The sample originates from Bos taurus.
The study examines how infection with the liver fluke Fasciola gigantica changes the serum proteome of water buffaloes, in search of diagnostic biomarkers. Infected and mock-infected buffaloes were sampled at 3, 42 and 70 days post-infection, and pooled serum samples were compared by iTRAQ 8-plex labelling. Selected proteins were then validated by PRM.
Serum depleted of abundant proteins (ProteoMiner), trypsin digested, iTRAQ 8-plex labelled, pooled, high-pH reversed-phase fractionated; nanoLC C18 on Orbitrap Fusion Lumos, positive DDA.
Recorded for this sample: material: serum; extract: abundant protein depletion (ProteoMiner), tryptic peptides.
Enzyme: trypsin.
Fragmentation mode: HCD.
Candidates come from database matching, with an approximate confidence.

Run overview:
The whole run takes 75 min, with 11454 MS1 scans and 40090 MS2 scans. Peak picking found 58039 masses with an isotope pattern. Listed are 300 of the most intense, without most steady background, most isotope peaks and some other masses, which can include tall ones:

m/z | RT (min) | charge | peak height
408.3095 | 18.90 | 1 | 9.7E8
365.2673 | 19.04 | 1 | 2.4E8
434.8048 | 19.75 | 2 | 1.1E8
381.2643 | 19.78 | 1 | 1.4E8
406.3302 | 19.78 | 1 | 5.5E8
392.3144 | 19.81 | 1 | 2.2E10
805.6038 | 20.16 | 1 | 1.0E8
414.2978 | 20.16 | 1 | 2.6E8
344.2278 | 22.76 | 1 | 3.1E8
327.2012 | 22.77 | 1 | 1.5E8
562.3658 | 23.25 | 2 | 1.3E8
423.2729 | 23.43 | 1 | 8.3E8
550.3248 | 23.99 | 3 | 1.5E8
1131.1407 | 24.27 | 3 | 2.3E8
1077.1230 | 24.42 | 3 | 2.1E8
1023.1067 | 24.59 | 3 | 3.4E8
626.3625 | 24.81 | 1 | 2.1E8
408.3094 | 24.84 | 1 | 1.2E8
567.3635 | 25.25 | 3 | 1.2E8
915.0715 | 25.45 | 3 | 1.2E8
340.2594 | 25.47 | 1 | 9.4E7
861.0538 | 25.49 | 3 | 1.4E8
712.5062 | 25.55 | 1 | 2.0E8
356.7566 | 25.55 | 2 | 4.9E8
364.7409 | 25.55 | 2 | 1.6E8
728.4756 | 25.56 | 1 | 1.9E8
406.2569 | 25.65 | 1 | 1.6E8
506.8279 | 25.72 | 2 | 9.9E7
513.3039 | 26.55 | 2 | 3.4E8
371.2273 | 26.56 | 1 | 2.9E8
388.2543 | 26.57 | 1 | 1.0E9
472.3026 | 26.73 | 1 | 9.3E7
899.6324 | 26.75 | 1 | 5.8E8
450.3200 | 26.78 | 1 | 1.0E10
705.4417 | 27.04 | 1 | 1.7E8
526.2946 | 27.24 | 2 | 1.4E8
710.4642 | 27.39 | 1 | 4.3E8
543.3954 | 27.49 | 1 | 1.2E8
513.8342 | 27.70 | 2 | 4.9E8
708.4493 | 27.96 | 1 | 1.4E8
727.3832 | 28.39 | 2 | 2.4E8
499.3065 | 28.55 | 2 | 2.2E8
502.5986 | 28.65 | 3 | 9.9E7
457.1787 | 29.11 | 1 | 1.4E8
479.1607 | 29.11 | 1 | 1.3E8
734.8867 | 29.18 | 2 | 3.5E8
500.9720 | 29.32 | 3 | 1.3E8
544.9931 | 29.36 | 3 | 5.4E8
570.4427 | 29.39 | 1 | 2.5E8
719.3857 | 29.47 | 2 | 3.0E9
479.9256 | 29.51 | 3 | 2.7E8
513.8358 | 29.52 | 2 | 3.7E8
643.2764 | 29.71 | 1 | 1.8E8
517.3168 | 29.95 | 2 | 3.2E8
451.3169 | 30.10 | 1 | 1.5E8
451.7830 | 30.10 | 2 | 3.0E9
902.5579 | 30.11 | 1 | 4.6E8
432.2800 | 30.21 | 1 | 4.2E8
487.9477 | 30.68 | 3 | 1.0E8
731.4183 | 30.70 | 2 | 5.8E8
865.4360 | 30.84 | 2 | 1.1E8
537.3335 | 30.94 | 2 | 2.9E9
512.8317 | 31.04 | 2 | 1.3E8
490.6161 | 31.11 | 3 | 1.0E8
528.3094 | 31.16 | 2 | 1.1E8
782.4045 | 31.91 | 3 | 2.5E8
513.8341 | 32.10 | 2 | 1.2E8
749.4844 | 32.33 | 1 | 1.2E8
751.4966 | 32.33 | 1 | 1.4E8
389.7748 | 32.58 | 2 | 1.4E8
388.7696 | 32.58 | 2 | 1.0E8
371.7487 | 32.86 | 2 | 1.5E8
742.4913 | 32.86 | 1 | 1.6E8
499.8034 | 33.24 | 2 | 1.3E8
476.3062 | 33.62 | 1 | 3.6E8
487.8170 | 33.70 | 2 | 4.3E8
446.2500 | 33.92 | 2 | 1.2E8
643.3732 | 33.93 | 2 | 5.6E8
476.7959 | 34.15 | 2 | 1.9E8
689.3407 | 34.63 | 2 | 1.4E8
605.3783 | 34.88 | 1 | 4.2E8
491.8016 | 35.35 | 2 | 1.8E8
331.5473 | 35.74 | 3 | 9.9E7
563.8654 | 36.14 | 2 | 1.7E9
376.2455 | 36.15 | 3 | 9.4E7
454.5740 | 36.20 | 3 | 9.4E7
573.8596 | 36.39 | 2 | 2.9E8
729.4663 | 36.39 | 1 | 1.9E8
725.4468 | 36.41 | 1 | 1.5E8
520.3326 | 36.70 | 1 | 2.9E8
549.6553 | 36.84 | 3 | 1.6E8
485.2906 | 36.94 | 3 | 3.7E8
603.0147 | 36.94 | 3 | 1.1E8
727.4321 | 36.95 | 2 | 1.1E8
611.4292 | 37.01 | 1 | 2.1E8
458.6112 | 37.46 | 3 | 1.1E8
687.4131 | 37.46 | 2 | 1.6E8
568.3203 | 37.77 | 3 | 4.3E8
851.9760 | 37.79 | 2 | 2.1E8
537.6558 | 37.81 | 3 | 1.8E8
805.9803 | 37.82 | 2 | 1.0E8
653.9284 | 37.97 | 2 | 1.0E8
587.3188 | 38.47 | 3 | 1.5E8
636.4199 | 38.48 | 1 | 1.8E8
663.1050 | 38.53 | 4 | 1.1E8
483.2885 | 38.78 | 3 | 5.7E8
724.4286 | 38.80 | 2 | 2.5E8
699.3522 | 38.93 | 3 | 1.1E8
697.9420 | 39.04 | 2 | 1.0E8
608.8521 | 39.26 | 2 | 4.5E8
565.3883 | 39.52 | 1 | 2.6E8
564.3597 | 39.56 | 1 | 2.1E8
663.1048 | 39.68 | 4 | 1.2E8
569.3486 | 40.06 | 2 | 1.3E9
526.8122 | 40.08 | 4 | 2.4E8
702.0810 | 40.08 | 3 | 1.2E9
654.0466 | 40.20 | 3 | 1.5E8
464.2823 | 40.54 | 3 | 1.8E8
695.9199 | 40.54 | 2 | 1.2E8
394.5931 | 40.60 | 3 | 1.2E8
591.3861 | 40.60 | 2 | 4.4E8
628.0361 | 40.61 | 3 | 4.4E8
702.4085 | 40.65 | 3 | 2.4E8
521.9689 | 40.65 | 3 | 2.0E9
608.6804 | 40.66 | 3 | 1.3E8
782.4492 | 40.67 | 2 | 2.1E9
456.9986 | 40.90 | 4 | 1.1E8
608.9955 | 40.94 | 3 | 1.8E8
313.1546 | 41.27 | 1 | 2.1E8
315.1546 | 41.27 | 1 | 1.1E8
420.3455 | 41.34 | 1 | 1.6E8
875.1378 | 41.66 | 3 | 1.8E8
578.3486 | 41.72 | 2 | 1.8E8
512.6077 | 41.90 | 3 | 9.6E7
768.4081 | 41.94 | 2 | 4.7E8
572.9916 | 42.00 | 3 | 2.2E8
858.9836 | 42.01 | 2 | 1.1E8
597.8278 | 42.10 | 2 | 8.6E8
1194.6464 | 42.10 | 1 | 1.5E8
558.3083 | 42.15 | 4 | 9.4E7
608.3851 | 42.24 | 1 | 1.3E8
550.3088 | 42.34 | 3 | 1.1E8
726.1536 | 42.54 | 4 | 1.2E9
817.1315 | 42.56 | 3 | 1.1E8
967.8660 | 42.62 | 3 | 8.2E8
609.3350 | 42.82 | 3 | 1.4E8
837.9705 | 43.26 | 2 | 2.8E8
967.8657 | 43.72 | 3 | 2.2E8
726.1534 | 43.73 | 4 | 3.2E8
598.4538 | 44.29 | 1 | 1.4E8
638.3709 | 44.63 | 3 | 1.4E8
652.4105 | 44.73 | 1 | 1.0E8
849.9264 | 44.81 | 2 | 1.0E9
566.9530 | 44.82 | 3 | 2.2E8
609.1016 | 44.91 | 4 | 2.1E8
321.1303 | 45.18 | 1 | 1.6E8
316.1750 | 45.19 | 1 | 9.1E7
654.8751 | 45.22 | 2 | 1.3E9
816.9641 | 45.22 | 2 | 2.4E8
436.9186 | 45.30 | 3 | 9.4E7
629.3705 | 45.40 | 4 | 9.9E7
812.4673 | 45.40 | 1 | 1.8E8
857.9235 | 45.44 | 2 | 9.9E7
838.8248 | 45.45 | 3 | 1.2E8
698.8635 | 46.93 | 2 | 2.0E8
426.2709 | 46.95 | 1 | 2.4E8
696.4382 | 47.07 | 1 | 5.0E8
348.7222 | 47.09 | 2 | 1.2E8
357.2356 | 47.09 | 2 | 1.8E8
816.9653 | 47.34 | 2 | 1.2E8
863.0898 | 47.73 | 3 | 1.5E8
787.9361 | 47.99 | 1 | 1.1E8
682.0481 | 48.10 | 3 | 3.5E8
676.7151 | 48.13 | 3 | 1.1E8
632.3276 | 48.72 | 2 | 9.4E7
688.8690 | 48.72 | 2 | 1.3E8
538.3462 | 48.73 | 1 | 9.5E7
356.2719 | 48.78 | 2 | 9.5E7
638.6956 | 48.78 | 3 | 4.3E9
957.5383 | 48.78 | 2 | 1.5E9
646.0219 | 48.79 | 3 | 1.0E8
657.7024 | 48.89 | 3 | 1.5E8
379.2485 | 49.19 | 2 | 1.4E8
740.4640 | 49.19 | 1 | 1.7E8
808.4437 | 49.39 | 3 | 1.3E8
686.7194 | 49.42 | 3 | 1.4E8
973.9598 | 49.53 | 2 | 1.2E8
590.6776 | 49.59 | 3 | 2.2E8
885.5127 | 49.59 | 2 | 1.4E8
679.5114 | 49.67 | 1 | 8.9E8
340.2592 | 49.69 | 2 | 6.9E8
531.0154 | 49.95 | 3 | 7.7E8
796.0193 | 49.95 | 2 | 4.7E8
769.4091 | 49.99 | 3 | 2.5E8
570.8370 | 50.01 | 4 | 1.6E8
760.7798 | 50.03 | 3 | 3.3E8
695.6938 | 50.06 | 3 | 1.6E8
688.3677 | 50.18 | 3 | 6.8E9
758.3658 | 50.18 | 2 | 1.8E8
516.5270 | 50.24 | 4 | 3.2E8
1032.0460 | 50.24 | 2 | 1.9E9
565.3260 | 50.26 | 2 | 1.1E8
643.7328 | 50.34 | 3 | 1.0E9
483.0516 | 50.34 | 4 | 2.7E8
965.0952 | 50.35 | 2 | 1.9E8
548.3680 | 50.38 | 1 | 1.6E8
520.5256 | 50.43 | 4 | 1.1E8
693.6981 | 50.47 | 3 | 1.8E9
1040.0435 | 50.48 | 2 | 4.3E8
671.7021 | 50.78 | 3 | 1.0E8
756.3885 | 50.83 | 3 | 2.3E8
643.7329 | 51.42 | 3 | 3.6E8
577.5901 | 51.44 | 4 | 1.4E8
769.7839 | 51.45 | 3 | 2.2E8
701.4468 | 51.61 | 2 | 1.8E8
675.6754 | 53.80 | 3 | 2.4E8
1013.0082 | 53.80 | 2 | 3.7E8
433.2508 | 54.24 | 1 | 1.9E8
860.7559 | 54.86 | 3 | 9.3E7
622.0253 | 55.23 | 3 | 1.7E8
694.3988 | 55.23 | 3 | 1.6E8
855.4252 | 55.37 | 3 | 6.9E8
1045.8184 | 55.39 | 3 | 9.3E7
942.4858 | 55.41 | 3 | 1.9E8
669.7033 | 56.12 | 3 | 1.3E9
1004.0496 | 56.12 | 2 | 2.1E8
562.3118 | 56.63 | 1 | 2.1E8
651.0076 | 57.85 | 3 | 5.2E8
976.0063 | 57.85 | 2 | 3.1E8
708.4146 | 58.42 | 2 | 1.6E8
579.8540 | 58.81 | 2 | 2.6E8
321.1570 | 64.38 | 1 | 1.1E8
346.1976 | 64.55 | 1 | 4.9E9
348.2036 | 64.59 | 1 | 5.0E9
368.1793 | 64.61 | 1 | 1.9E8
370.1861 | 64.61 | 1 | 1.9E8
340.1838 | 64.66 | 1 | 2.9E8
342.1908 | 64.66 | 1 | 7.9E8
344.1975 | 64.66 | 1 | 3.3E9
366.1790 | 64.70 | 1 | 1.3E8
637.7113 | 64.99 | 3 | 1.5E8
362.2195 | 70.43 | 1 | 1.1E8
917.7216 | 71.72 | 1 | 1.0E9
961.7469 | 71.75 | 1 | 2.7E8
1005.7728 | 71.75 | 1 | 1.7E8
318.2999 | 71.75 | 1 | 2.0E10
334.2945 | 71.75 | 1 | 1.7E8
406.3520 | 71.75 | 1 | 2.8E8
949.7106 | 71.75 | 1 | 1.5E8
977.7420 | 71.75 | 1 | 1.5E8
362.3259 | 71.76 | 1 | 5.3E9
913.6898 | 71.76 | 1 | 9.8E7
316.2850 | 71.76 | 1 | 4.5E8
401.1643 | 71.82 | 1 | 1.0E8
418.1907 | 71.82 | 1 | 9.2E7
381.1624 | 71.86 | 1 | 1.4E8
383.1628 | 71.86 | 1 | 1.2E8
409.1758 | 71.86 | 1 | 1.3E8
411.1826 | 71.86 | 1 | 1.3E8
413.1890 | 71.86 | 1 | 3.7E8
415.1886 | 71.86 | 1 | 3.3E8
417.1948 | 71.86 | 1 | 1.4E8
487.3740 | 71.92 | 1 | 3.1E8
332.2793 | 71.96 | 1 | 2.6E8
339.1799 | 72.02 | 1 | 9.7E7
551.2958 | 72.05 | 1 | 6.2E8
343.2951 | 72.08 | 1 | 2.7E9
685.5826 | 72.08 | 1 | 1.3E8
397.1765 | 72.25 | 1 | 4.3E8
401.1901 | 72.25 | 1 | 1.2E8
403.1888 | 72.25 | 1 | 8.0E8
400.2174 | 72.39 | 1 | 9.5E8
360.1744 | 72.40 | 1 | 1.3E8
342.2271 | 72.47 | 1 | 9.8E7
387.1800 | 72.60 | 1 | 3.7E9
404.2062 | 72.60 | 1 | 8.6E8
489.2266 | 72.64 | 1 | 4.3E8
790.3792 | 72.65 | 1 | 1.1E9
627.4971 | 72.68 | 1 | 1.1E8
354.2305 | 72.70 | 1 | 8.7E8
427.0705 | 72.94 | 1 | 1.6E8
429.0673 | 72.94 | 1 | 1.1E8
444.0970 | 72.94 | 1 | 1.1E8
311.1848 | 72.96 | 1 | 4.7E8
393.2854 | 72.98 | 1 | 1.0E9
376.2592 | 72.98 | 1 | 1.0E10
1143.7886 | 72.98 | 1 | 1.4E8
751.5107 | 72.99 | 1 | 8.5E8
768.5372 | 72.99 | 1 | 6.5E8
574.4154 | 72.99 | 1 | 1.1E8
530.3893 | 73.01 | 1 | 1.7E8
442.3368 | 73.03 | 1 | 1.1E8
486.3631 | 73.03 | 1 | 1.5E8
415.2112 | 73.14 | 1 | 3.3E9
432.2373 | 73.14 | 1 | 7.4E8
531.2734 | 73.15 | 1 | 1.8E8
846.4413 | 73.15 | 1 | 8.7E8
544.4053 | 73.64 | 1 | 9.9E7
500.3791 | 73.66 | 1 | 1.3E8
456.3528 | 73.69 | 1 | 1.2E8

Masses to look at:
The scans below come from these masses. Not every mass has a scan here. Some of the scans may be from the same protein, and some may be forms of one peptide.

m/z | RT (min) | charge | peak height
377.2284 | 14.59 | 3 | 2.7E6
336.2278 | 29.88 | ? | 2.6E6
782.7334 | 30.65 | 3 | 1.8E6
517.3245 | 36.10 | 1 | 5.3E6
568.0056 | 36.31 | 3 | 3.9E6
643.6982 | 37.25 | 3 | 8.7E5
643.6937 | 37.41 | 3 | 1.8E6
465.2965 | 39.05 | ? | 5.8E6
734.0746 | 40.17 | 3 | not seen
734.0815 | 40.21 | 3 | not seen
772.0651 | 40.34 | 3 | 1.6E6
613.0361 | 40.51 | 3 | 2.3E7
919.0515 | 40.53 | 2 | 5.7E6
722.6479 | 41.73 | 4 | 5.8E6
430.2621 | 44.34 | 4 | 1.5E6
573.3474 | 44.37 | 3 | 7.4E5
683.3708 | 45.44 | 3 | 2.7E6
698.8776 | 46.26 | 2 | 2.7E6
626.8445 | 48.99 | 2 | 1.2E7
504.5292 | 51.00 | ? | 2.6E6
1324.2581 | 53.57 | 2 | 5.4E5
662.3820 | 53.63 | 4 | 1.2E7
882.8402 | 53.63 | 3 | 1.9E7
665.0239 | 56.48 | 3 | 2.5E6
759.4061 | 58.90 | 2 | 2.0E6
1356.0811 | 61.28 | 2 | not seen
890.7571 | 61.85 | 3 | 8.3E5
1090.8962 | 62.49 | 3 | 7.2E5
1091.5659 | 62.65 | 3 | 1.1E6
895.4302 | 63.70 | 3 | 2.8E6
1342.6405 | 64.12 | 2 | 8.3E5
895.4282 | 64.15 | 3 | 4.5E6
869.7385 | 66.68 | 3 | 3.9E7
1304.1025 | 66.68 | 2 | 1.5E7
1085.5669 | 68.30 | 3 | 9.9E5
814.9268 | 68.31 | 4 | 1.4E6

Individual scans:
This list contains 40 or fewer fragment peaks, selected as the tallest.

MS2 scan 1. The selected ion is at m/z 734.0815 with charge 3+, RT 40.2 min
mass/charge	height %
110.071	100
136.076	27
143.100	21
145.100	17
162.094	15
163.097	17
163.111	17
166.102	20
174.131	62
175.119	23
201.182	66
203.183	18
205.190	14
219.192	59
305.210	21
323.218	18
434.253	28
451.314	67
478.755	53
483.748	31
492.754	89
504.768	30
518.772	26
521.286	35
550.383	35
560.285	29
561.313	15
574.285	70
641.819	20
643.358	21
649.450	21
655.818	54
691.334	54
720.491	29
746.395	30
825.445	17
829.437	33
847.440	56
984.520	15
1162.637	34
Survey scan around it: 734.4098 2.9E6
Candidate: (+304.21)-ESPQTHYYAVAVVK(+304.21) - fairly high
Protein: Lactotransferrin (LTF, P24627, Bos taurus)
Explained peaks:
imm. H: 110.071
b6++: 492.754
b7++: 574.285
y1: 451.314
b5: 847.440
b8++: 655.818
b9++: 691.334
b2: 521.286
y2: 550.383
b5-H2O: 829.437
b6-H2O++: 483.748
b4: 746.395
y4: 720.491
b1: 434.253
imm. Y: 136.076
intact tag: 305.210
y3: 649.450

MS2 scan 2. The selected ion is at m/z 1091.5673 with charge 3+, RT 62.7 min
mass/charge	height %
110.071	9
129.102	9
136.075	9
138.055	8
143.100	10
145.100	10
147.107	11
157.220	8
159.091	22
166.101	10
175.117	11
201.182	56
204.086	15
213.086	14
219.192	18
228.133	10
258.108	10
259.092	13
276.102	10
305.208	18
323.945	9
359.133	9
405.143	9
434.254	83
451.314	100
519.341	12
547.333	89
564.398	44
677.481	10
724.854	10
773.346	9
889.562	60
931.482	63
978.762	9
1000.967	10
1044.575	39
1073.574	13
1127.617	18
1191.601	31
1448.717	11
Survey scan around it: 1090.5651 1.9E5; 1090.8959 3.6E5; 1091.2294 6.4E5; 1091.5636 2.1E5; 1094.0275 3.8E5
Candidate: (+304.21)-ELPTADLM(+15.99)QEWGDAVQYNPDIIK(+304.21) isolated at M+2 - fairly high
Protein: Complement component C8 beta chain (C8B, F1N102, Bos taurus)
Explained peaks:
y1: 451.314
b2: 547.333
b1: 434.254
b6: 931.482
y5: 889.562
y2: 564.398
b7: 1044.575
b8: 1191.601
imm. W: 159.091
b8-CH4SO: 1127.617
intact tag: 305.208
internal PD: 213.086
a2: 519.341
b10: 1448.717
internal VQ: 228.133
internal M(+15.99)Q: 276.102
internal QE: 258.108
y3: 677.481
internal M(+15.99)QE: 405.143
internal WGD: 359.133
imm. Y: 136.075

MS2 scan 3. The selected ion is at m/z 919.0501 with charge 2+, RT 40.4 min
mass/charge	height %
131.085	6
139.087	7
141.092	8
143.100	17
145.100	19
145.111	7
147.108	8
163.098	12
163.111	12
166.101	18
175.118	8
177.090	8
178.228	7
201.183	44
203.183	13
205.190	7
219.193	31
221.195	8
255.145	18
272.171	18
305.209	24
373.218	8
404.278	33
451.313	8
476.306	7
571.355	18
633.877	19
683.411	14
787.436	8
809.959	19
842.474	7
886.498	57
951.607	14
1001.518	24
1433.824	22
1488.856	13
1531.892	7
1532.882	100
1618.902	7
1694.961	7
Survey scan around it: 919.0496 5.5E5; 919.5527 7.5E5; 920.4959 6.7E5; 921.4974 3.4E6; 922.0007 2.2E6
Candidate: (+304.21)-VK(+304.21)DVSEVVTPR - high
Protein: Complement factor B (CFB, P81187, Bos taurus)
Explained peaks:
y8: 886.498
b1: 404.278
y9: 1001.518
intact tag: 305.209
y10: 1433.824
b6++: 633.877
y5: 571.355
y2: 272.171
y2-NH3: 255.145
b7++: 683.411
b3: 951.607
y1: 175.118
y7: 787.436
y3: 373.218

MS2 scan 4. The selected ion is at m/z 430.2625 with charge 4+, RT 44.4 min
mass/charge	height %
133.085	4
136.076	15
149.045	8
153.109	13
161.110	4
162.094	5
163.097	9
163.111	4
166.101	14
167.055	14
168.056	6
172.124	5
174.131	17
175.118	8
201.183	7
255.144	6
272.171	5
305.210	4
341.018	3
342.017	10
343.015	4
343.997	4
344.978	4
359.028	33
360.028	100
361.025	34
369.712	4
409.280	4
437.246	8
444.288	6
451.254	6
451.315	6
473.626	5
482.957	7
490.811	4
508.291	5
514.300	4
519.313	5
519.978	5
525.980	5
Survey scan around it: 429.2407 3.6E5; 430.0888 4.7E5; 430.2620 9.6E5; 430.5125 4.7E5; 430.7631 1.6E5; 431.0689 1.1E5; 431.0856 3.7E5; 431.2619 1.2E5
Candidate: (+304.21)-RYNYLK(+304.21)PR - fairly high
Protein: ATP synthase F(0) complex subunit e, mitochondrial (ATP5ME, Q00361, Bos taurus)
Explained peaks:
imm. Y: 136.076
y1: 175.118
b6+++: 482.957
y2-NH3: 255.144
y2: 272.171
y5++: 490.811
intact tag: 305.210
b3++: 369.712
y4++: 409.280

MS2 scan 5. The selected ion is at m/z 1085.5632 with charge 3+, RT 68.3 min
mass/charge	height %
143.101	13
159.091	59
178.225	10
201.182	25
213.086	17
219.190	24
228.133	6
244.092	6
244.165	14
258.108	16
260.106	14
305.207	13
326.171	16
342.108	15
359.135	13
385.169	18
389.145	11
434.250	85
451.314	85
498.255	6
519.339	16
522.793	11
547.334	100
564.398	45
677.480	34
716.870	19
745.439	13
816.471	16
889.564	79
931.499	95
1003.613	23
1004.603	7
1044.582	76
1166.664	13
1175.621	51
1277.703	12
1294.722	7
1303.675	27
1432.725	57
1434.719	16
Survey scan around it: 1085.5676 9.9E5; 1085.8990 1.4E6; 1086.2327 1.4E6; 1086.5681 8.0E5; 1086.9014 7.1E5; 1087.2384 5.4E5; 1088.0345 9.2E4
Candidate: (+304.21)-ELPTADLMQEWGDAVQYNPDIIK(+304.21) - high
Protein: Complement component C8 beta chain (C8B, F1N102, Bos taurus)
Explained peaks:
b2: 547.334
b6: 931.499
b1: 434.250
y1: 451.314
y5: 889.564
b7: 1044.582
imm. W: 159.091
b10: 1432.725
b8: 1175.621
y2: 564.398
y3: 677.480
b9: 1303.675
y6: 1003.613
internal PTAD: 385.169
internal PD: 213.086
b5: 816.471
a2: 519.339
internal QE: 258.108
internal PDI: 326.171
internal MQ: 260.106
b4: 745.439
y7: 1166.664
internal WGD: 359.135
y8-NH3: 1277.703
internal MQE: 389.145
y8: 1294.722
internal PTADL: 498.255
internal VQ: 228.133
internal GDA: 244.092

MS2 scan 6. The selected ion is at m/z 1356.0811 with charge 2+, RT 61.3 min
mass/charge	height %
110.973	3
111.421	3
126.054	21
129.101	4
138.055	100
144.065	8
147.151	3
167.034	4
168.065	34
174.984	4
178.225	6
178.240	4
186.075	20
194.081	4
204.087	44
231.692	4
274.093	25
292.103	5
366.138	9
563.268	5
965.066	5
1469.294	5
Candidate: no confident match

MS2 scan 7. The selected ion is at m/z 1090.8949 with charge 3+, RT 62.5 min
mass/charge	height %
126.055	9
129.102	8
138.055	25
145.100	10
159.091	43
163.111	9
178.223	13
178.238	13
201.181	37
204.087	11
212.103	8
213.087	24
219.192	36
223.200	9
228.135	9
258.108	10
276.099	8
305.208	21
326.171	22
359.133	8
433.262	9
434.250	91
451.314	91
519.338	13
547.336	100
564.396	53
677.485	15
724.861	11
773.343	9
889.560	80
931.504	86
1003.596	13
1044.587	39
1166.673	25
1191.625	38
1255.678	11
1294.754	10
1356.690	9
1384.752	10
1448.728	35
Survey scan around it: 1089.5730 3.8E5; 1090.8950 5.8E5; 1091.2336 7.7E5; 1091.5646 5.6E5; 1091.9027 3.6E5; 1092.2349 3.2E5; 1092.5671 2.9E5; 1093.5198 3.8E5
Compared with scan 5, this peptide measures about 16.00 Da heavier. Recurring here: that scan's b6, b7, y1, y2, y3, y5, y6 and y7. Moved by the same mass: scan 5's b8 to 1191.625, b10 to 1448.728.
Candidate: (+304.21)-ELPTADLM(+15.99)QEWGDAVQYNPDIIK(+304.21) - high
Protein: Complement component C8 beta chain (C8B, F1N102, Bos taurus)
Explained peaks:
b2: 547.336
y1: 451.314
b1: 434.250
b6: 931.504
y5: 889.560
y2: 564.396
imm. W: 159.091
b7: 1044.587
b8: 1191.625
b10: 1448.728
y7: 1166.673
internal PD: 213.087
internal PDI: 326.171
y3: 677.485
y6: 1003.596
a2: 519.338
b9-CH4SO: 1255.678
y8: 1294.754
internal QE: 258.108
internal VQ: 228.135
internal M(+15.99)Q: 276.099
internal WGD: 359.133
internal NP: 212.103

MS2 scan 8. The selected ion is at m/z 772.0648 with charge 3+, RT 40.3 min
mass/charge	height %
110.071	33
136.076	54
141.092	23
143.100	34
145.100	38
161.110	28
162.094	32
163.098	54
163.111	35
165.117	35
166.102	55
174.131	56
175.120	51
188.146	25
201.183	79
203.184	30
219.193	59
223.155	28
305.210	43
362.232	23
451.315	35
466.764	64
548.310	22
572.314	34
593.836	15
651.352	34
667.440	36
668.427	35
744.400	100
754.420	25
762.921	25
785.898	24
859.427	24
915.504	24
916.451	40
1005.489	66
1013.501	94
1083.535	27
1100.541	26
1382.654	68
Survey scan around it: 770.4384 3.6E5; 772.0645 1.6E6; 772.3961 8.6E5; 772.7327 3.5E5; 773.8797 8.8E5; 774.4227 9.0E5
Candidate: (+304.21)-GWLRDPNASPGDAGEQAIR - high
Protein: Vinculin (VCL, A0ABI0NNT6, Bos taurus)
Explained peaks:
y7: 744.400
y10: 1013.501
y14: 1382.654
b17-NH3++: 1005.489
b5++: 466.764
y1: 175.120
y9: 916.451
b9++: 651.352
b7++: 572.314
y11: 1100.541
y8: 859.427
b5-NH3: 915.504
b12++: 785.898
b1: 362.232
b2: 548.310

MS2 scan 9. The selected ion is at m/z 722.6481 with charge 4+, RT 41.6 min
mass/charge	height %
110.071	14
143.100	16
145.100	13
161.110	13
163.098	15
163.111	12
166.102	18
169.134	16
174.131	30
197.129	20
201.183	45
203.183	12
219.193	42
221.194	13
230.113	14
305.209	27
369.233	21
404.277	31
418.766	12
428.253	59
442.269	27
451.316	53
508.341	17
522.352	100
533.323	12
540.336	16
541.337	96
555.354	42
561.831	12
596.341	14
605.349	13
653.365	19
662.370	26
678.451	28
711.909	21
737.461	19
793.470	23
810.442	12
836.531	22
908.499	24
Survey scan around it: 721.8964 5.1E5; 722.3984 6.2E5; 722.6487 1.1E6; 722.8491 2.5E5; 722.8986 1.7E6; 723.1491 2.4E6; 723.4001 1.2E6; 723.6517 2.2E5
Candidate: (+304.21)-HIPVVSQGSNVQSLTQDDGVAK(+304.21) - medium
Explained peaks:
y2: 522.352
internal VQSL: 428.253
y1: 451.316
b2: 555.354
y4: 678.451
b1: 442.269
b10++: 662.370
y6: 908.499
y5: 793.470
b11++: 711.909
internal PV: 197.129
b10-H2O++: 653.365
internal PV-CO: 169.134
imm. H: 110.071
b9-H2O++: 596.341
internal TQ: 230.113
b9++: 605.349
b7++: 533.323
b8++: 561.831
b13-H2O++: 810.442

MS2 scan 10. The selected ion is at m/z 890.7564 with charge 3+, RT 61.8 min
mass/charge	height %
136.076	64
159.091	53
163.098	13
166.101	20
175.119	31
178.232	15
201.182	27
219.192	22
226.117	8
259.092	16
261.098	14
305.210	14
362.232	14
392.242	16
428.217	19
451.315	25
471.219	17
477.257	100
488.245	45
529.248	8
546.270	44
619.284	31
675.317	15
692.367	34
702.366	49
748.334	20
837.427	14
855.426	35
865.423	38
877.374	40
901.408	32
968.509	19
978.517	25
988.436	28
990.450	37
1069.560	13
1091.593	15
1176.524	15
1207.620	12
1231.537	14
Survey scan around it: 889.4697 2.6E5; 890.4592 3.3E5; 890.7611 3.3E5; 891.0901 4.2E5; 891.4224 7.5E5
Candidate: (+304.21)-GDPQYLLDSNSWIEEMPSER - high
Protein: Complement C4 (C4, P01030, Bos taurus)
Explained peaks:
b2: 477.257
imm. Y: 136.076
imm. W: 159.091
b4: 702.366
y4: 488.245
y7: 877.374
b5: 865.423
y8: 990.450
y5: 619.284
y1: 175.119
b6: 978.517
y6: 748.334
y4-NH3: 471.219
internal EE: 259.092
y9: 1176.524
b7: 1091.593
intact tag: 305.210
b1: 362.232
internal PQ: 226.117

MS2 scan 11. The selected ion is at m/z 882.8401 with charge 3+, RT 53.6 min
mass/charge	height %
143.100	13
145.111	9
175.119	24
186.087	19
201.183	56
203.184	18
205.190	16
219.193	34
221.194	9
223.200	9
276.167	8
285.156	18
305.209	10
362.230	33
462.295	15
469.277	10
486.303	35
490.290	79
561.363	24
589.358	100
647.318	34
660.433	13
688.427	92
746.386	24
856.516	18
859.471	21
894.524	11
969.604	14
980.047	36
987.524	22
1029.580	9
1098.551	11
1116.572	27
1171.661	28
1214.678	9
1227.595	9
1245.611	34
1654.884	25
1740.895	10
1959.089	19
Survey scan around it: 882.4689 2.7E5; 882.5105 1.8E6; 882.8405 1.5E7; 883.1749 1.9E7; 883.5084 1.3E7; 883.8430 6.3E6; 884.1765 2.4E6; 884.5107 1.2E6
Candidate: [+304.2054]-GQVVPALK[+304.2054]EEQLVC[+58.0055]PITR - fairly high
Protein: Carboxypeptidase N subunit 2 (CPN2, A6QP30, Bos taurus)
Explained peaks:
b3: 589.358
b4: 688.427
b2: 490.290
y14++: 980.047
y4: 486.303
y10: 1245.611
y5: 647.318
b1: 362.230
y9: 1116.572
y6: 746.386
a3: 561.363
y1: 175.119
y8: 987.524
y7: 859.471
y14: 1959.089
b6: 856.516
a2: 462.295
b7: 969.604
a4: 660.433
b11++: 894.524
y9-H2O: 1098.551
y4-NH3: 469.277
y10-H2O: 1227.595
y15++: 1029.580
y2: 276.167

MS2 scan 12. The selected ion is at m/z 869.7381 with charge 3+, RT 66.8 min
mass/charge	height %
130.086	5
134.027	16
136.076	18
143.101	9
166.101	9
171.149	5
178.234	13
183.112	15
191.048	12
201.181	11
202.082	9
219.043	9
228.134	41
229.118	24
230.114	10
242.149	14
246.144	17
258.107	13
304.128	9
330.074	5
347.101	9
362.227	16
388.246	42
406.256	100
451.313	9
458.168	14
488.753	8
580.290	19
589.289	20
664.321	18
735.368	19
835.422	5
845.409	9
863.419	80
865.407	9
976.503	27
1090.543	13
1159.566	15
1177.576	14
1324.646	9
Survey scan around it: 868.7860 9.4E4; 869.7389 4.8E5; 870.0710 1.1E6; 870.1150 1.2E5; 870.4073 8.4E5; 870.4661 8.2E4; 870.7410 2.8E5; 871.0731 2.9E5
Candidate: [+304.2054]-TPC[+58.0055]AQLNSFLQEYGTQGC[+58.0055]QV - fairly high
Protein: Complement C4 (C4, P01030, Bos taurus)
Explained peaks:
b1: 406.256
b5: 863.419
y2-H2O: 228.134
b6: 976.503
y2-NH3: 229.118
b4: 735.368
imm. Y: 136.076
b3: 664.321
y2: 246.144
b8-H2O: 1159.566
internal QL: 242.149
internal PC[+58.0055]AQ: 458.168
b8: 1177.576
internal QE: 258.107
b7: 1090.543
internal GC[+58.0055]-CO: 191.048
internal TQ: 230.114
internal GC[+58.0055]: 219.043
internal NS: 202.082
internal QGC[+58.0055]: 347.101
b9: 1324.646
b5-H2O: 845.409
a5: 835.422

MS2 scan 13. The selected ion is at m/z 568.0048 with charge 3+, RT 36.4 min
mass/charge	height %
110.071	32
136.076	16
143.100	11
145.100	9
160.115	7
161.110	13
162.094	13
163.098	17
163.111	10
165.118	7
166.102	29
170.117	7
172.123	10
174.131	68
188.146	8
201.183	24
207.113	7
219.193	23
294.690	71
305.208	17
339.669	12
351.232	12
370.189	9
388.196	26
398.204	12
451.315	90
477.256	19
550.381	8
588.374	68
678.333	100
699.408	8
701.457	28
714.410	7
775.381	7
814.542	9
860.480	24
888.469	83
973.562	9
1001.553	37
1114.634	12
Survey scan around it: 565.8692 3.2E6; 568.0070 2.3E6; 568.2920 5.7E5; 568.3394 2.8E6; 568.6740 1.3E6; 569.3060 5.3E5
Candidate: (+304.21)-GDSGGPLIIHK(+304.21) - high
Protein: Complement factor B (CFB, P81187, Bos taurus)
Explained peaks:
b5: 678.333
y1: 451.315
b7: 888.469
y2++: 294.690
y2: 588.374
b8: 1001.553
imm. H: 110.071
y3: 701.457
b2: 477.256
intact tag: 305.208
b9: 1114.634
y3++: 351.232
a8: 973.562
y4: 814.542
b6: 775.381

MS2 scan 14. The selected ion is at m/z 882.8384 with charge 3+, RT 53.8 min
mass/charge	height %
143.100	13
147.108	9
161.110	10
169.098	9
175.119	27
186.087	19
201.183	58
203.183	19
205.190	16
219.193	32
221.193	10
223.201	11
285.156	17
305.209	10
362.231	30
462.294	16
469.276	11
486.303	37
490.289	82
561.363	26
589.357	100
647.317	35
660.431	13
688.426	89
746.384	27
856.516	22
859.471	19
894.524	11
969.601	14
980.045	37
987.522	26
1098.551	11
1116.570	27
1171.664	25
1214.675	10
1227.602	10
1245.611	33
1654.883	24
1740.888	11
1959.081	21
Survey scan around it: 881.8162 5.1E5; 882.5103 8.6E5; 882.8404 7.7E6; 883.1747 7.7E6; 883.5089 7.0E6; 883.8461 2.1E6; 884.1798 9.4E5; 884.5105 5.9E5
The same precursor as scan 11 and at about the same time. Shared peaks include scan 11's y5, y6, y7, y8, y9, y10, y14 and y14++.
Candidate: [+304.2054]-GQVVPALK[+304.2054]EEQLVC[+58.0055]PITR - fairly high
Protein: Carboxypeptidase N subunit 2 (CPN2, A6QP30, Bos taurus)
Explained peaks:
b3: 589.357
b4: 688.426
b2: 490.289
y4: 486.303
y14++: 980.045
y5: 647.317
y10: 1245.611
b1: 362.231
y1: 175.119
y9: 1116.570
y6: 746.384
y8: 987.522
a3: 561.363
b6: 856.516
y14: 1959.081
y7: 859.471
a2: 462.294
b7: 969.601
a4: 660.431
b11++: 894.524
y9-H2O: 1098.551
y4-NH3: 469.276
y10-H2O: 1227.602
internal PA: 169.098

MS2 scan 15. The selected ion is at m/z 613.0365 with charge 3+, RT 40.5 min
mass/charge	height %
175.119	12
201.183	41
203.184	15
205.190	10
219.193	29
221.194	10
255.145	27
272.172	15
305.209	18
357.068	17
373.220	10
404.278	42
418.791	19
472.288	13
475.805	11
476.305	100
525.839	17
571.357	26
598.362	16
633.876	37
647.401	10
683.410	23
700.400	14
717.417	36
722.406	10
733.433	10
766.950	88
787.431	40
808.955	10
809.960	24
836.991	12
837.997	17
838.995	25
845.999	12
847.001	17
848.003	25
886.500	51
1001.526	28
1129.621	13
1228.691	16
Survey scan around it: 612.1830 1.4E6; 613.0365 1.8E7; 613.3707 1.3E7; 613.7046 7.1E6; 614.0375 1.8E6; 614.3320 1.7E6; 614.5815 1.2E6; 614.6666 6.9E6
Same neutral mass as scan 3, in a different charge state and at about the same time. The peaks in common include scan 3's b7++, y1, y2, y3, y5, y7, y8 and y9.
Candidate: (+304.21)-VK(+304.21)DVSEVVTPR - high
Protein: Complement factor B (CFB, P81187, Bos taurus)
Explained peaks:
b3++: 476.305
y8: 886.500
b1: 404.278
y7: 787.431
b6++: 633.876
y10++: 717.417
y9: 1001.526
y2-NH3: 255.145
y5: 571.357
b7++: 683.410
b2++: 418.791
b4++: 525.839
y2: 272.172
y6: 700.400
y4: 472.288
y1: 175.119
internal K(+304.21)DV: 647.401
y3: 373.220

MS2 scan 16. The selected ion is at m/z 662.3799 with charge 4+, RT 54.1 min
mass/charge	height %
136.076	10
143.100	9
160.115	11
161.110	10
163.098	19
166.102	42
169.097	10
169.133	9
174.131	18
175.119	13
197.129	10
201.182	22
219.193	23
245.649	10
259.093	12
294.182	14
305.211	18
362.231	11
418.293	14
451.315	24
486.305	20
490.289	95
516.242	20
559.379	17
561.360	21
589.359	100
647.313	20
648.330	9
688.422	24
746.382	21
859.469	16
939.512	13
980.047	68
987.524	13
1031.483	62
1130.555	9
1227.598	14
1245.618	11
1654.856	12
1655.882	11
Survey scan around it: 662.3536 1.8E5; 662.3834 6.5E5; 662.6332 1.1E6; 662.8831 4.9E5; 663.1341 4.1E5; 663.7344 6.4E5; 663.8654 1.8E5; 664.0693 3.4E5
The same neutral mass as scan 14, at another charge and at about the same time. The peaks in common include scan 14's y1, y4, y5, y6, y7, y8, y10 and y14++.
Candidate: [+304.2054]-GQVVPALK[+304.2054]EEQLVC[+58.0055]PITR - fairly high
Protein: Carboxypeptidase N subunit 2 (CPN2, A6QP30, Bos taurus)
Explained peaks:
b3: 589.359
b2: 490.289
y14++: 980.047
b4: 688.422
y6: 746.382
a3: 561.360
y5: 647.313
y4: 486.305
intact tag: 305.211
y7: 859.469
y10-H2O: 1227.598
y1: 175.119
y8: 987.524
internal EE: 259.093
y10: 1245.618
b1: 362.231
internal PA: 169.097
internal VP: 197.129
internal VP-CO: 169.133

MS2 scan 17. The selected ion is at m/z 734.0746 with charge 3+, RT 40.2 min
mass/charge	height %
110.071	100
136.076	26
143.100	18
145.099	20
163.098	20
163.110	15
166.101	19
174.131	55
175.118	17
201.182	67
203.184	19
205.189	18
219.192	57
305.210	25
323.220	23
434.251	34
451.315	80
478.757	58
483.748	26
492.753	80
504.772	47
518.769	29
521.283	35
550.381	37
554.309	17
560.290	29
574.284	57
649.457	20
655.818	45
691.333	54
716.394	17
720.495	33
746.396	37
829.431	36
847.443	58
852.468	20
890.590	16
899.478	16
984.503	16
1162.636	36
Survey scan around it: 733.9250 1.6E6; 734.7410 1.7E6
The same precursor as scan 1 and at about the same time. Recurring here: that scan's b6++, b7++, b8++, b9++, y1, y2, y3 and y4.
Candidate: (+304.21)-ESPQTHYYAVAVVK(+304.21) - high
Protein: Lactotransferrin (LTF, P24627, Bos taurus)
Explained peaks:
imm. H: 110.071
y1: 451.315
b6++: 492.753
b5: 847.443
b7++: 574.284
b9++: 691.333
b8++: 655.818
b4: 746.396
y2: 550.381
b5-H2O: 829.431
b2: 521.283
b1: 434.251
y4: 720.495
imm. Y: 136.076
b6-H2O++: 483.748
intact tag: 305.210
y3: 649.457
y6: 890.590
b6: 984.503

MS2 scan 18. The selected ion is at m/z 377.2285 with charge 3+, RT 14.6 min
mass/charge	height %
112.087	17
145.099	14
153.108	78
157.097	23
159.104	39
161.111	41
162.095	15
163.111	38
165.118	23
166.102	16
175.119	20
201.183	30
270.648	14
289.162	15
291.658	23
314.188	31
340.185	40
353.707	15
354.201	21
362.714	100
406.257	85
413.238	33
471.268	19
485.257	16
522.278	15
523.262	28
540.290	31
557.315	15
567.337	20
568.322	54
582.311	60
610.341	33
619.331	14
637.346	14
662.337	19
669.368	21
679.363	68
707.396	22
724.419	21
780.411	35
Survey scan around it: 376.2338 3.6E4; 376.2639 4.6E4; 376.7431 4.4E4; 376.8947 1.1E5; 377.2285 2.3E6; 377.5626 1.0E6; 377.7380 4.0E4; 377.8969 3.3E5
Candidate: (+304.21)-RTPPAQR - medium
Explained peaks:
y5: 568.322
y6: 669.368
y1: 175.119
y4: 471.268
imm. R-NH3: 112.087

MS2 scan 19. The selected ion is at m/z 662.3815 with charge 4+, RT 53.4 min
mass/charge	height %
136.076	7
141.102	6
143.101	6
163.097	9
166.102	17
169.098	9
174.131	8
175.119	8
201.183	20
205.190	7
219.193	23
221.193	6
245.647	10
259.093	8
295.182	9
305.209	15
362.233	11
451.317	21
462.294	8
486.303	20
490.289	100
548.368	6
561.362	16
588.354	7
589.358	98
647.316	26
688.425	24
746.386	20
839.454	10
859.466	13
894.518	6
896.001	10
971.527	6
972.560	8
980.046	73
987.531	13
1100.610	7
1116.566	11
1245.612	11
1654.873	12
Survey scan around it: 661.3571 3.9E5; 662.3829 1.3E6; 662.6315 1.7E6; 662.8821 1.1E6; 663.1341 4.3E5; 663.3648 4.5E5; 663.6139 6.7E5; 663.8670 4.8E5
Same neutral mass as scan 11, in a different charge state and at about the same time. Recurring here: that scan's y4, y5, y6, y7, y8, y9, y10 and y14++.
Candidate: [+304.2054]-GQVVPALK[+304.2054]EEQLVC[+58.0055]PITR - fairly high
Protein: Carboxypeptidase N subunit 2 (CPN2, A6QP30, Bos taurus)
Explained peaks:
b2: 490.289
b3: 589.358
y14++: 980.046
y5: 647.316
b4: 688.425
y6: 746.386
y4: 486.303
a3: 561.362
intact tag: 305.209
y8: 987.531
y7: 859.466
y10: 1245.612
b1: 362.233
y9: 1116.566
y12++: 896.001
y11++: 839.454
internal PA: 169.098
y1: 175.119
a2: 462.294
internal EE: 259.093
internal PALK[+304.2054]EE: 972.560
internal PA-CO: 141.102
b11++: 894.518
y14-NH3++: 971.527

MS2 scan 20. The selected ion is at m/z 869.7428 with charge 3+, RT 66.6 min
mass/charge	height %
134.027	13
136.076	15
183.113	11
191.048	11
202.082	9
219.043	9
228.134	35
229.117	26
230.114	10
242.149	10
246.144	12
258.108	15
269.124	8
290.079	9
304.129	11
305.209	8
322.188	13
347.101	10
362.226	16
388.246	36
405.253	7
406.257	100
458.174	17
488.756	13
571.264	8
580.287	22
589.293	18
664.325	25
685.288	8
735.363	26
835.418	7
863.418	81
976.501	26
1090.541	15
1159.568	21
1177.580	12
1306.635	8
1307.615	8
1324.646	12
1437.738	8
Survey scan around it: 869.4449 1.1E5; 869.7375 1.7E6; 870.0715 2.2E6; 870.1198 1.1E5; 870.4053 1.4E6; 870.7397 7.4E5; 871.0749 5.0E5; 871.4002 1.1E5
The same precursor as scan 12 and at about the same time. Shared peaks include scan 12's b3, b4, b5, b6, b7, b8, b9 and y2.
Candidate: [+304.2054]-TPC[+58.0055]AQLNSFLQEYGTQGC[+58.0055]QV - fairly high
Protein: Complement C4 (C4, P01030, Bos taurus)
Explained peaks:
b1: 406.257
b5: 863.418
y2-H2O: 228.134
b6: 976.501
y2-NH3: 229.117
b4: 735.363
b3: 664.325
b8-H2O: 1159.568
internal QE: 258.108
imm. Y: 136.076
b7: 1090.541
b8: 1177.580
y2: 246.144
b9: 1324.646
internal GC[+58.0055]-CO: 191.048
internal TQ: 230.114
internal QGC[+58.0055]: 347.101
internal QL: 242.149
internal GC[+58.0055]: 219.043
internal NS: 202.082
internal C[+58.0055]Q: 290.079
intact tag: 305.209
b10: 1437.738
b9-H2O: 1306.635
b9-NH3: 1307.615

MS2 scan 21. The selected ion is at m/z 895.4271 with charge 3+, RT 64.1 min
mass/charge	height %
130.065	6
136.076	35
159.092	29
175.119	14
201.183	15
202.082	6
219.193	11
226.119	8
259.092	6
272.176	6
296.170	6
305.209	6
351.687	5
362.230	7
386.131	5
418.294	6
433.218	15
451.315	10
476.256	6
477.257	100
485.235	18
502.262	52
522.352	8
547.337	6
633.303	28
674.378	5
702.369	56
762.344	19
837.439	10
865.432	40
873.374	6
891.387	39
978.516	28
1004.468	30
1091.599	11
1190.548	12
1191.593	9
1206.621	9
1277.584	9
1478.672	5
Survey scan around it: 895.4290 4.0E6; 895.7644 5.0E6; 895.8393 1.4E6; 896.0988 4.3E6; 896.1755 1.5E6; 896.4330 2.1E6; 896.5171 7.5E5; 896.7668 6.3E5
Relative to scan 10, the neutral mass is about 14.01 Da heavier. The peaks in common include scan 10's b1, b2, b4, b5, b6, b7 and y1. Shifted by that mass: scan 10's y4 to 502.262, y5 to 633.303, y6 to 762.344, y7 to 891.387, y8 to 1004.468.
Candidate: (+304.21)-GDPQYLLDSNSWIEEMPSE(+14.02)R - fairly high
Protein: Complement C4 (C4, P01030, Bos taurus)
Explained peaks:
b2: 477.257
b4: 702.369
y4: 502.262
b5: 865.432
y7: 891.387
imm. Y: 136.076
y8: 1004.468
imm. W: 159.092
y5: 633.303
b6: 978.516
y6: 762.344
y4-NH3: 485.235
y1: 175.119
y9: 1190.548
b7: 1091.599
a5: 837.439
y10: 1277.584
b8: 1206.621
internal PQ: 226.119
b1: 362.230
intact tag: 305.209
internal EE: 259.092
internal SN: 202.082
y7-H2O: 873.374
a4: 674.378
y12: 1478.672

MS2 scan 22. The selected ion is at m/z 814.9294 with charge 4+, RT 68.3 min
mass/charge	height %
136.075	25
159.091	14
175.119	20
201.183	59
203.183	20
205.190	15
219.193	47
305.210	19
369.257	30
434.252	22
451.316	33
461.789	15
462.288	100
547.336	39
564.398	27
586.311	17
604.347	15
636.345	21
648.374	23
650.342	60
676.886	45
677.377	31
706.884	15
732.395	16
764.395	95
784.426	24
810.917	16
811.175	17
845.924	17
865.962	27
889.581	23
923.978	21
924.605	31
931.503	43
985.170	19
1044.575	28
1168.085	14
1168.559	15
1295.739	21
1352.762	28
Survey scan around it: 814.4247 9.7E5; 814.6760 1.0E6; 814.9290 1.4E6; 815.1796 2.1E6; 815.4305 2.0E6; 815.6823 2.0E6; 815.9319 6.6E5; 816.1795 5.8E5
Candidate: (+304.21)-ELPTADLMQEWGDAVQYNPDIIK(+304.21) isolated at M+2 - fairly high
Protein: Complement component C8 beta chain (C8B, F1N102, Bos taurus)
Explained peaks:
b6: 931.503
b2: 547.336
y1: 451.316
b7: 1044.575
y2: 564.398
imm. Y: 136.075
b1: 434.252
intact tag: 305.210
imm. W: 159.091

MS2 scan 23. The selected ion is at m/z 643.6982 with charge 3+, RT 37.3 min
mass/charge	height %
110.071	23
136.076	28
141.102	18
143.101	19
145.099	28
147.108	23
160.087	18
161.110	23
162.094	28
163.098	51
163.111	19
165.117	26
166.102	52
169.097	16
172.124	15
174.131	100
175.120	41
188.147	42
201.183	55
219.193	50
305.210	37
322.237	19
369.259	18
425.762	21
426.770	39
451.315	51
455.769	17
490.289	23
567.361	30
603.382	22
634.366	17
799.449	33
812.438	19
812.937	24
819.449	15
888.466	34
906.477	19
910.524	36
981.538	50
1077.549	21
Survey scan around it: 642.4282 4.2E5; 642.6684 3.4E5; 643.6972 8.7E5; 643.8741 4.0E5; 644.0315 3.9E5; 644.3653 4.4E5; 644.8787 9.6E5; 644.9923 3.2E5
Candidate: (+304.21)-GQLSESLPAYQK(+304.21) - high
Protein: Serpin family A member 11 (SERPINA11, A0AAF6DLK0, Bos taurus)
Explained peaks:
y1: 451.315
intact tag: 305.210
y5: 910.524
b6-H2O: 888.466
imm. Y: 136.076
b2: 490.289
b6: 906.477
y5++: 455.769
b5: 819.449

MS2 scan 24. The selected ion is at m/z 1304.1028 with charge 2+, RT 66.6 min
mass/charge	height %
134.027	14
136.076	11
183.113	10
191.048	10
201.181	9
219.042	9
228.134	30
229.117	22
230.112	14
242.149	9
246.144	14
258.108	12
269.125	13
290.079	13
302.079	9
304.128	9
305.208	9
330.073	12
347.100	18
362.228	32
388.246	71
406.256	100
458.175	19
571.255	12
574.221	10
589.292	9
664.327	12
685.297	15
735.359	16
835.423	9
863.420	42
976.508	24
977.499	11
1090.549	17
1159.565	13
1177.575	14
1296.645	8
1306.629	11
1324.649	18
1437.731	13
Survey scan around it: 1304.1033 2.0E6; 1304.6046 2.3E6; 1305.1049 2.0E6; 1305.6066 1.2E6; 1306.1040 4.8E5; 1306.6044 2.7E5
Same neutral mass as scan 12, in a different charge state and at about the same time. The peaks in common include that scan's b3, b4, b5, b6, b7, b8, b9 and y2.
Candidate: [+304.2054]-TPC[+58.0055]AQLNSFLQEYGTQGC[+58.0055]QV - fairly high
Protein: Complement C4 (C4, P01030, Bos taurus)
Explained peaks:
b1: 406.256
b5: 863.420
y2-H2O: 228.134
b6: 976.508
y2-NH3: 229.117
internal QGC[+58.0055]: 347.100
b9: 1324.649
b7: 1090.549
b4: 735.359
internal PC[+58.0055]AQLN: 685.297
y2: 246.144
internal TQ: 230.112
b8: 1177.575
b8-H2O: 1159.565
internal C[+58.0055]Q: 290.079
b10: 1437.731
internal QE: 258.108
b3: 664.327
internal PC[+58.0055]AQL: 571.255
imm. Y: 136.076
b9-H2O: 1306.629
internal GC[+58.0055]-CO: 191.048
internal GC[+58.0055]: 219.042
internal QL: 242.149
a5: 835.423
a9: 1296.645

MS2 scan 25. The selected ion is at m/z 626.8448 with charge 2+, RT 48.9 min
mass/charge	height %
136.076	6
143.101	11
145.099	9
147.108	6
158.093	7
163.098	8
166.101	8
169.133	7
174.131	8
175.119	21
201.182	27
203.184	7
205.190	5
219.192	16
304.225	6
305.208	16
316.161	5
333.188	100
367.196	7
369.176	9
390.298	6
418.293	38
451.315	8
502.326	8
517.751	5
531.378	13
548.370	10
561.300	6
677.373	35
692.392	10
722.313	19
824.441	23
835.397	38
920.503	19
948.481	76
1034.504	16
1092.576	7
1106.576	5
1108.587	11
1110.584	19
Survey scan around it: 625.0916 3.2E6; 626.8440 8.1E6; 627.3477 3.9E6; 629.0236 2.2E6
Candidate: [+304.2054]-LLC[+58.0055]LDGTR - fairly high
Protein: Lactotransferrin (LTF, P24627, Bos taurus)
Explained peaks:
y3: 333.188
b1: 418.293
y7: 835.397
y1: 175.119
b5: 920.503
y6: 722.313
b2: 531.378
b3: 692.392
y1-NH3: 158.093
a1: 390.298
y5: 561.300
y3-NH3: 316.161

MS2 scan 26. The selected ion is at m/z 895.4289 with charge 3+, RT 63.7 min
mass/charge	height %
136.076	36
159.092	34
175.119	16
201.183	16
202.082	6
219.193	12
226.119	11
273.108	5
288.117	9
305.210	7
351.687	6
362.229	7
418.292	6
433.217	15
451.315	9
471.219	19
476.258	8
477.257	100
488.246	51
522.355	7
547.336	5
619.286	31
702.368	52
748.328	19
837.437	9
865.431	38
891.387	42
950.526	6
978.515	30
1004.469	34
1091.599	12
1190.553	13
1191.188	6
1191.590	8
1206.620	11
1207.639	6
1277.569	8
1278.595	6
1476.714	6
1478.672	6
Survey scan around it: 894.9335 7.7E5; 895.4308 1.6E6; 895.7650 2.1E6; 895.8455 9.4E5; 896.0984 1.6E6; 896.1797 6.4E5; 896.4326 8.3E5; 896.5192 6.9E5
Same precursor as scan 21 and at about the same time. A modification may sit on another residue here, which would move the fragments between the two sites. Shared peaks include scan 21's b7, b8, y1, y7, y8, y9, y10 and y12.
Candidate: (+304.21)-GDPQYLLDSNSWIE(+14.02)EMPSER - fairly high
Protein: Complement C4 (C4, P01030, Bos taurus)
Explained peaks:
b2: 477.257
b4: 702.368
y4: 488.246
y7: 891.387
b5: 865.431
imm. Y: 136.076
y8: 1004.469
imm. W: 159.092
y5: 619.286
b6: 978.515
y6: 748.328
y4-NH3: 471.219
y1: 175.119
y9: 1190.553
b7: 1091.599
b8: 1206.620
internal PQ: 226.119
a5: 837.437
y10: 1277.569
b1: 362.229
intact tag: 305.210
a6: 950.526
internal SN: 202.082
y12: 1478.672
b11-H2O: 1476.714
internal E(+14.02)E: 273.108

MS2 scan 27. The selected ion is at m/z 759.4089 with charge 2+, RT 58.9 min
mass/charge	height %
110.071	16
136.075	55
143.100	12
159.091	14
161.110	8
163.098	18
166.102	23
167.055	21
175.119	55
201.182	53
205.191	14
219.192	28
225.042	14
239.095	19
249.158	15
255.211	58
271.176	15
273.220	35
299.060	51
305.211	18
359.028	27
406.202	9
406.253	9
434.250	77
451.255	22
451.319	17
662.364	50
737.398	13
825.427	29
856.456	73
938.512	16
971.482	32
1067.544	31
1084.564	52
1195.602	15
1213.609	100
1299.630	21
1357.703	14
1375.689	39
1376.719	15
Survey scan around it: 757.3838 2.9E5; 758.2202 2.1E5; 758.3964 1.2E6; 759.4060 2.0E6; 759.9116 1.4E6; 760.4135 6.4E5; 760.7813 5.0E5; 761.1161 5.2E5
Candidate: (+304.21)-EIDYLEYLR - high
Protein: Olfactomedin like 1 (OLFML1, F1N583, Bos taurus)
Explained peaks:
b1: 434.250
y6: 856.456
y1: 175.119
imm. Y: 136.075
y8: 1084.564
b3: 662.364
y7: 971.482
b6: 1067.544
b4: 825.427
intact tag: 305.211
b5: 938.512
y2-NH3: 271.176

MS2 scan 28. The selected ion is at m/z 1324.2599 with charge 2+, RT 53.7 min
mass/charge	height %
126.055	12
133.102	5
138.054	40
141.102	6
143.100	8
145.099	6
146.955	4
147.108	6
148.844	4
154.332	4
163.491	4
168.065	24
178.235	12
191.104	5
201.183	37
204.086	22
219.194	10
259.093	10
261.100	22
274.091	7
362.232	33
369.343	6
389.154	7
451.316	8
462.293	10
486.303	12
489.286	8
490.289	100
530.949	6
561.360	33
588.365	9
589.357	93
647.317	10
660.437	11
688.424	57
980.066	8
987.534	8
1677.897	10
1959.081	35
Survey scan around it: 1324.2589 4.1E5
Candidate: [+304.2054]-GQVVPALK[+304.2054]EEQLVC[+58.0055]PITR isolated at M+1 - fairly high
Protein: Carboxypeptidase N subunit 2 (CPN2, A6QP30, Bos taurus)
Explained peaks:
b2: 490.289
b3: 589.357
b4: 688.424
y14: 1959.081
a3: 561.360
b1: 362.232
y4: 486.303
y11: 1677.897
a2: 462.293
y5: 647.317
internal EE: 259.093
y8: 987.534

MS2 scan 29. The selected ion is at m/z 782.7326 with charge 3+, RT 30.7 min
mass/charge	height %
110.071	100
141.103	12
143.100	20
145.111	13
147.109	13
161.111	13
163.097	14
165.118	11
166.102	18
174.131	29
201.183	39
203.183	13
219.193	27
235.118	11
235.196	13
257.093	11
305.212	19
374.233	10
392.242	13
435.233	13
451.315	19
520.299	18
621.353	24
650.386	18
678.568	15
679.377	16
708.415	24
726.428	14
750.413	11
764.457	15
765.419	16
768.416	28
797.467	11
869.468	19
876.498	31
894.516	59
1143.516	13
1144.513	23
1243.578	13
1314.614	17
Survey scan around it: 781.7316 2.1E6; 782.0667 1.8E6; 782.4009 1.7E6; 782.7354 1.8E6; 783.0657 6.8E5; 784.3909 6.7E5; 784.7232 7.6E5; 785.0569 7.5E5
Candidate: unassigned

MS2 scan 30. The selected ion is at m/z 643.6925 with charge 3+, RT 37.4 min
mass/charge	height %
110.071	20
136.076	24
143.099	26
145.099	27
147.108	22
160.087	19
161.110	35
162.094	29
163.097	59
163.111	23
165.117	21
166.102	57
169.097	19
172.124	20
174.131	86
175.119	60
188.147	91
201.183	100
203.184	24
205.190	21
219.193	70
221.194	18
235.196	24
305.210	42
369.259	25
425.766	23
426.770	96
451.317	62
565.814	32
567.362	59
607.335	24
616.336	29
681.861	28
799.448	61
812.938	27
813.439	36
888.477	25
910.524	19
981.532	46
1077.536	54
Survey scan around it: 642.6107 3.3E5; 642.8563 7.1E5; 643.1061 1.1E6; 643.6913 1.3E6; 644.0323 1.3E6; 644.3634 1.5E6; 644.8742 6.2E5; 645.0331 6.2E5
Candidate: (+304.21)-GQLSESLPAYQK(+304.21) - low / (+304.21)-M(+15.99)RPRSGGRPGAPGRR isolated at M+1 - very low
The fragments do not clearly separate these candidates.
Protein: Serpin family A member 11 (SERPINA11, A0AAF6DLK0, Bos taurus), if the peptide is right
Explained peaks (top candidate):
y1: 451.317
b6-H2O: 888.477
imm. Y: 136.076
y5: 910.524

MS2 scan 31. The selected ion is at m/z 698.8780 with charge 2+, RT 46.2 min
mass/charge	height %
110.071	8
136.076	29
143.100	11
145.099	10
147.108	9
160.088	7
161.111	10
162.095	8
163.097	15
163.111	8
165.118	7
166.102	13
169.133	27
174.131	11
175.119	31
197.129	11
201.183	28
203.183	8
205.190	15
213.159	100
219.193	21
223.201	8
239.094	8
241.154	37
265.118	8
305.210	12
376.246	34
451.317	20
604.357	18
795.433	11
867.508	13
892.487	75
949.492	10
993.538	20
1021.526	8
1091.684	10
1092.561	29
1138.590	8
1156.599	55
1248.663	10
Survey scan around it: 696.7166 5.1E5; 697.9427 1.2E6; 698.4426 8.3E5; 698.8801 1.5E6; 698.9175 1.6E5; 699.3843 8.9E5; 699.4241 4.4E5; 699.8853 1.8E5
Candidate: no peptide assigned

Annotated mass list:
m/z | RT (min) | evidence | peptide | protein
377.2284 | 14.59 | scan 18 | (+304.21)-RTPPAQR (uncertain) | -
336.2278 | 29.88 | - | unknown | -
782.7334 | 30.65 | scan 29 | unknown | -
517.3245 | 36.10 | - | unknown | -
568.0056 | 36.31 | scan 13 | (+304.21)-GDSGGPLIIHK(+304.21) | CFB
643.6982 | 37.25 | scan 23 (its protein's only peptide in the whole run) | (+304.21)-GQLSESLPAYQK(+304.21) | SERPINA11 (rests on one peptide)
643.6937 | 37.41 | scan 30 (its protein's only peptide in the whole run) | (+304.21)-GQLSESLPAYQK(+304.21) (uncertain) | SERPINA11, if the peptide is right (rests on one peptide)
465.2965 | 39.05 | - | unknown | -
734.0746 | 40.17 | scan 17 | (+304.21)-ESPQTHYYAVAVVK(+304.21) | LTF
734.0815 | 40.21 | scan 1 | (+304.21)-ESPQTHYYAVAVVK(+304.21) | LTF
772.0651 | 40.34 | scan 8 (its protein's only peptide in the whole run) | (+304.21)-GWLRDPNASPGDAGEQAIR | VCL (rests on one peptide)
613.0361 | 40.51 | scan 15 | (+304.21)-VK(+304.21)DVSEVVTPR | CFB
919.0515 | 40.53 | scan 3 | (+304.21)-VK(+304.21)DVSEVVTPR | CFB
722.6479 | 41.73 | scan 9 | (+304.21)-HIPVVSQGSNVQSLTQDDGVAK(+304.21) (uncertain) | -
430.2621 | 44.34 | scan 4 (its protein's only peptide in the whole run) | (+304.21)-RYNYLK(+304.21)PR | ATP5ME (rests on one peptide)
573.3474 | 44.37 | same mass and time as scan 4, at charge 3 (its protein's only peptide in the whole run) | (+304.21)-RYNYLK(+304.21)PR | ATP5ME (rests on one peptide)
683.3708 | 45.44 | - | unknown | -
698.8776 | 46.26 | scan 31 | unknown | -
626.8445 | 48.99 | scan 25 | [+304.2054]-LLC[+58.0055]LDGTR | LTF
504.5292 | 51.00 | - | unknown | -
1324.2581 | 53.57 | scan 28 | [+304.2054]-GQVVPALK[+304.2054]EEQLVC[+58.0055]PITR isolated at M+1 | CPN2
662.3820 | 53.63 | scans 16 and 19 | [+304.2054]-GQVVPALK[+304.2054]EEQLVC[+58.0055]PITR | CPN2
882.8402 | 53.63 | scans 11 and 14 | [+304.2054]-GQVVPALK[+304.2054]EEQLVC[+58.0055]PITR | CPN2
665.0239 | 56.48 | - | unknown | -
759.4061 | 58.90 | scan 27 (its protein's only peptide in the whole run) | (+304.21)-EIDYLEYLR | OLFML1 (rests on one peptide)
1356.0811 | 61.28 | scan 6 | unknown | -
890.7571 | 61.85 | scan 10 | (+304.21)-GDPQYLLDSNSWIEEMPSER | C4
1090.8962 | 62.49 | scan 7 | (+304.21)-ELPTADLM(+15.99)QEWGDAVQYNPDIIK(+304.21) | C8B
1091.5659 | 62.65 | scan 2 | (+304.21)-ELPTADLM(+15.99)QEWGDAVQYNPDIIK(+304.21) isolated at M+2 | C8B
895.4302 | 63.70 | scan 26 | (+304.21)-GDPQYLLDSNSWIE(+14.02)EMPSER | C4
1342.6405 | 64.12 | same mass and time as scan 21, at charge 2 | (+304.21)-GDPQYLLDSNSWIEEMPSE(+14.02)R | C4
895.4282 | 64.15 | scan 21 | (+304.21)-GDPQYLLDSNSWIEEMPSE(+14.02)R | C4
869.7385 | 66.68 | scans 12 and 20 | [+304.2054]-TPC[+58.0055]AQLNSFLQEYGTQGC[+58.0055]QV | C4
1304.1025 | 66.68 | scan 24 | [+304.2054]-TPC[+58.0055]AQLNSFLQEYGTQGC[+58.0055]QV | C4
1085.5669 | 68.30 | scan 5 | (+304.21)-ELPTADLMQEWGDAVQYNPDIIK(+304.21) | C8B
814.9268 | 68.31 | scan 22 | (+304.21)-ELPTADLMQEWGDAVQYNPDIIK(+304.21) isolated at M+2 | C8B

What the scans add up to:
- Scans 1, 17 and 25: 2 peptides of Lactotransferrin (LTF, P24627, Bos taurus). These scans cover residues 105-118 and 590-597 of its 708 residues.
- Scans 3, 13 and 15: 2 peptides of Complement factor B (CFB, P81187, Bos taurus). These scans cover residues 669-679 and 697-707 of its 761 residues.
- Scans 10, 12, 20, 21, 24 and 26: 2 peptides of Complement C4 (C4, P01030, Bos taurus). These scans cover residues 1694-1713 and 1722-1741 of its 1741 residues.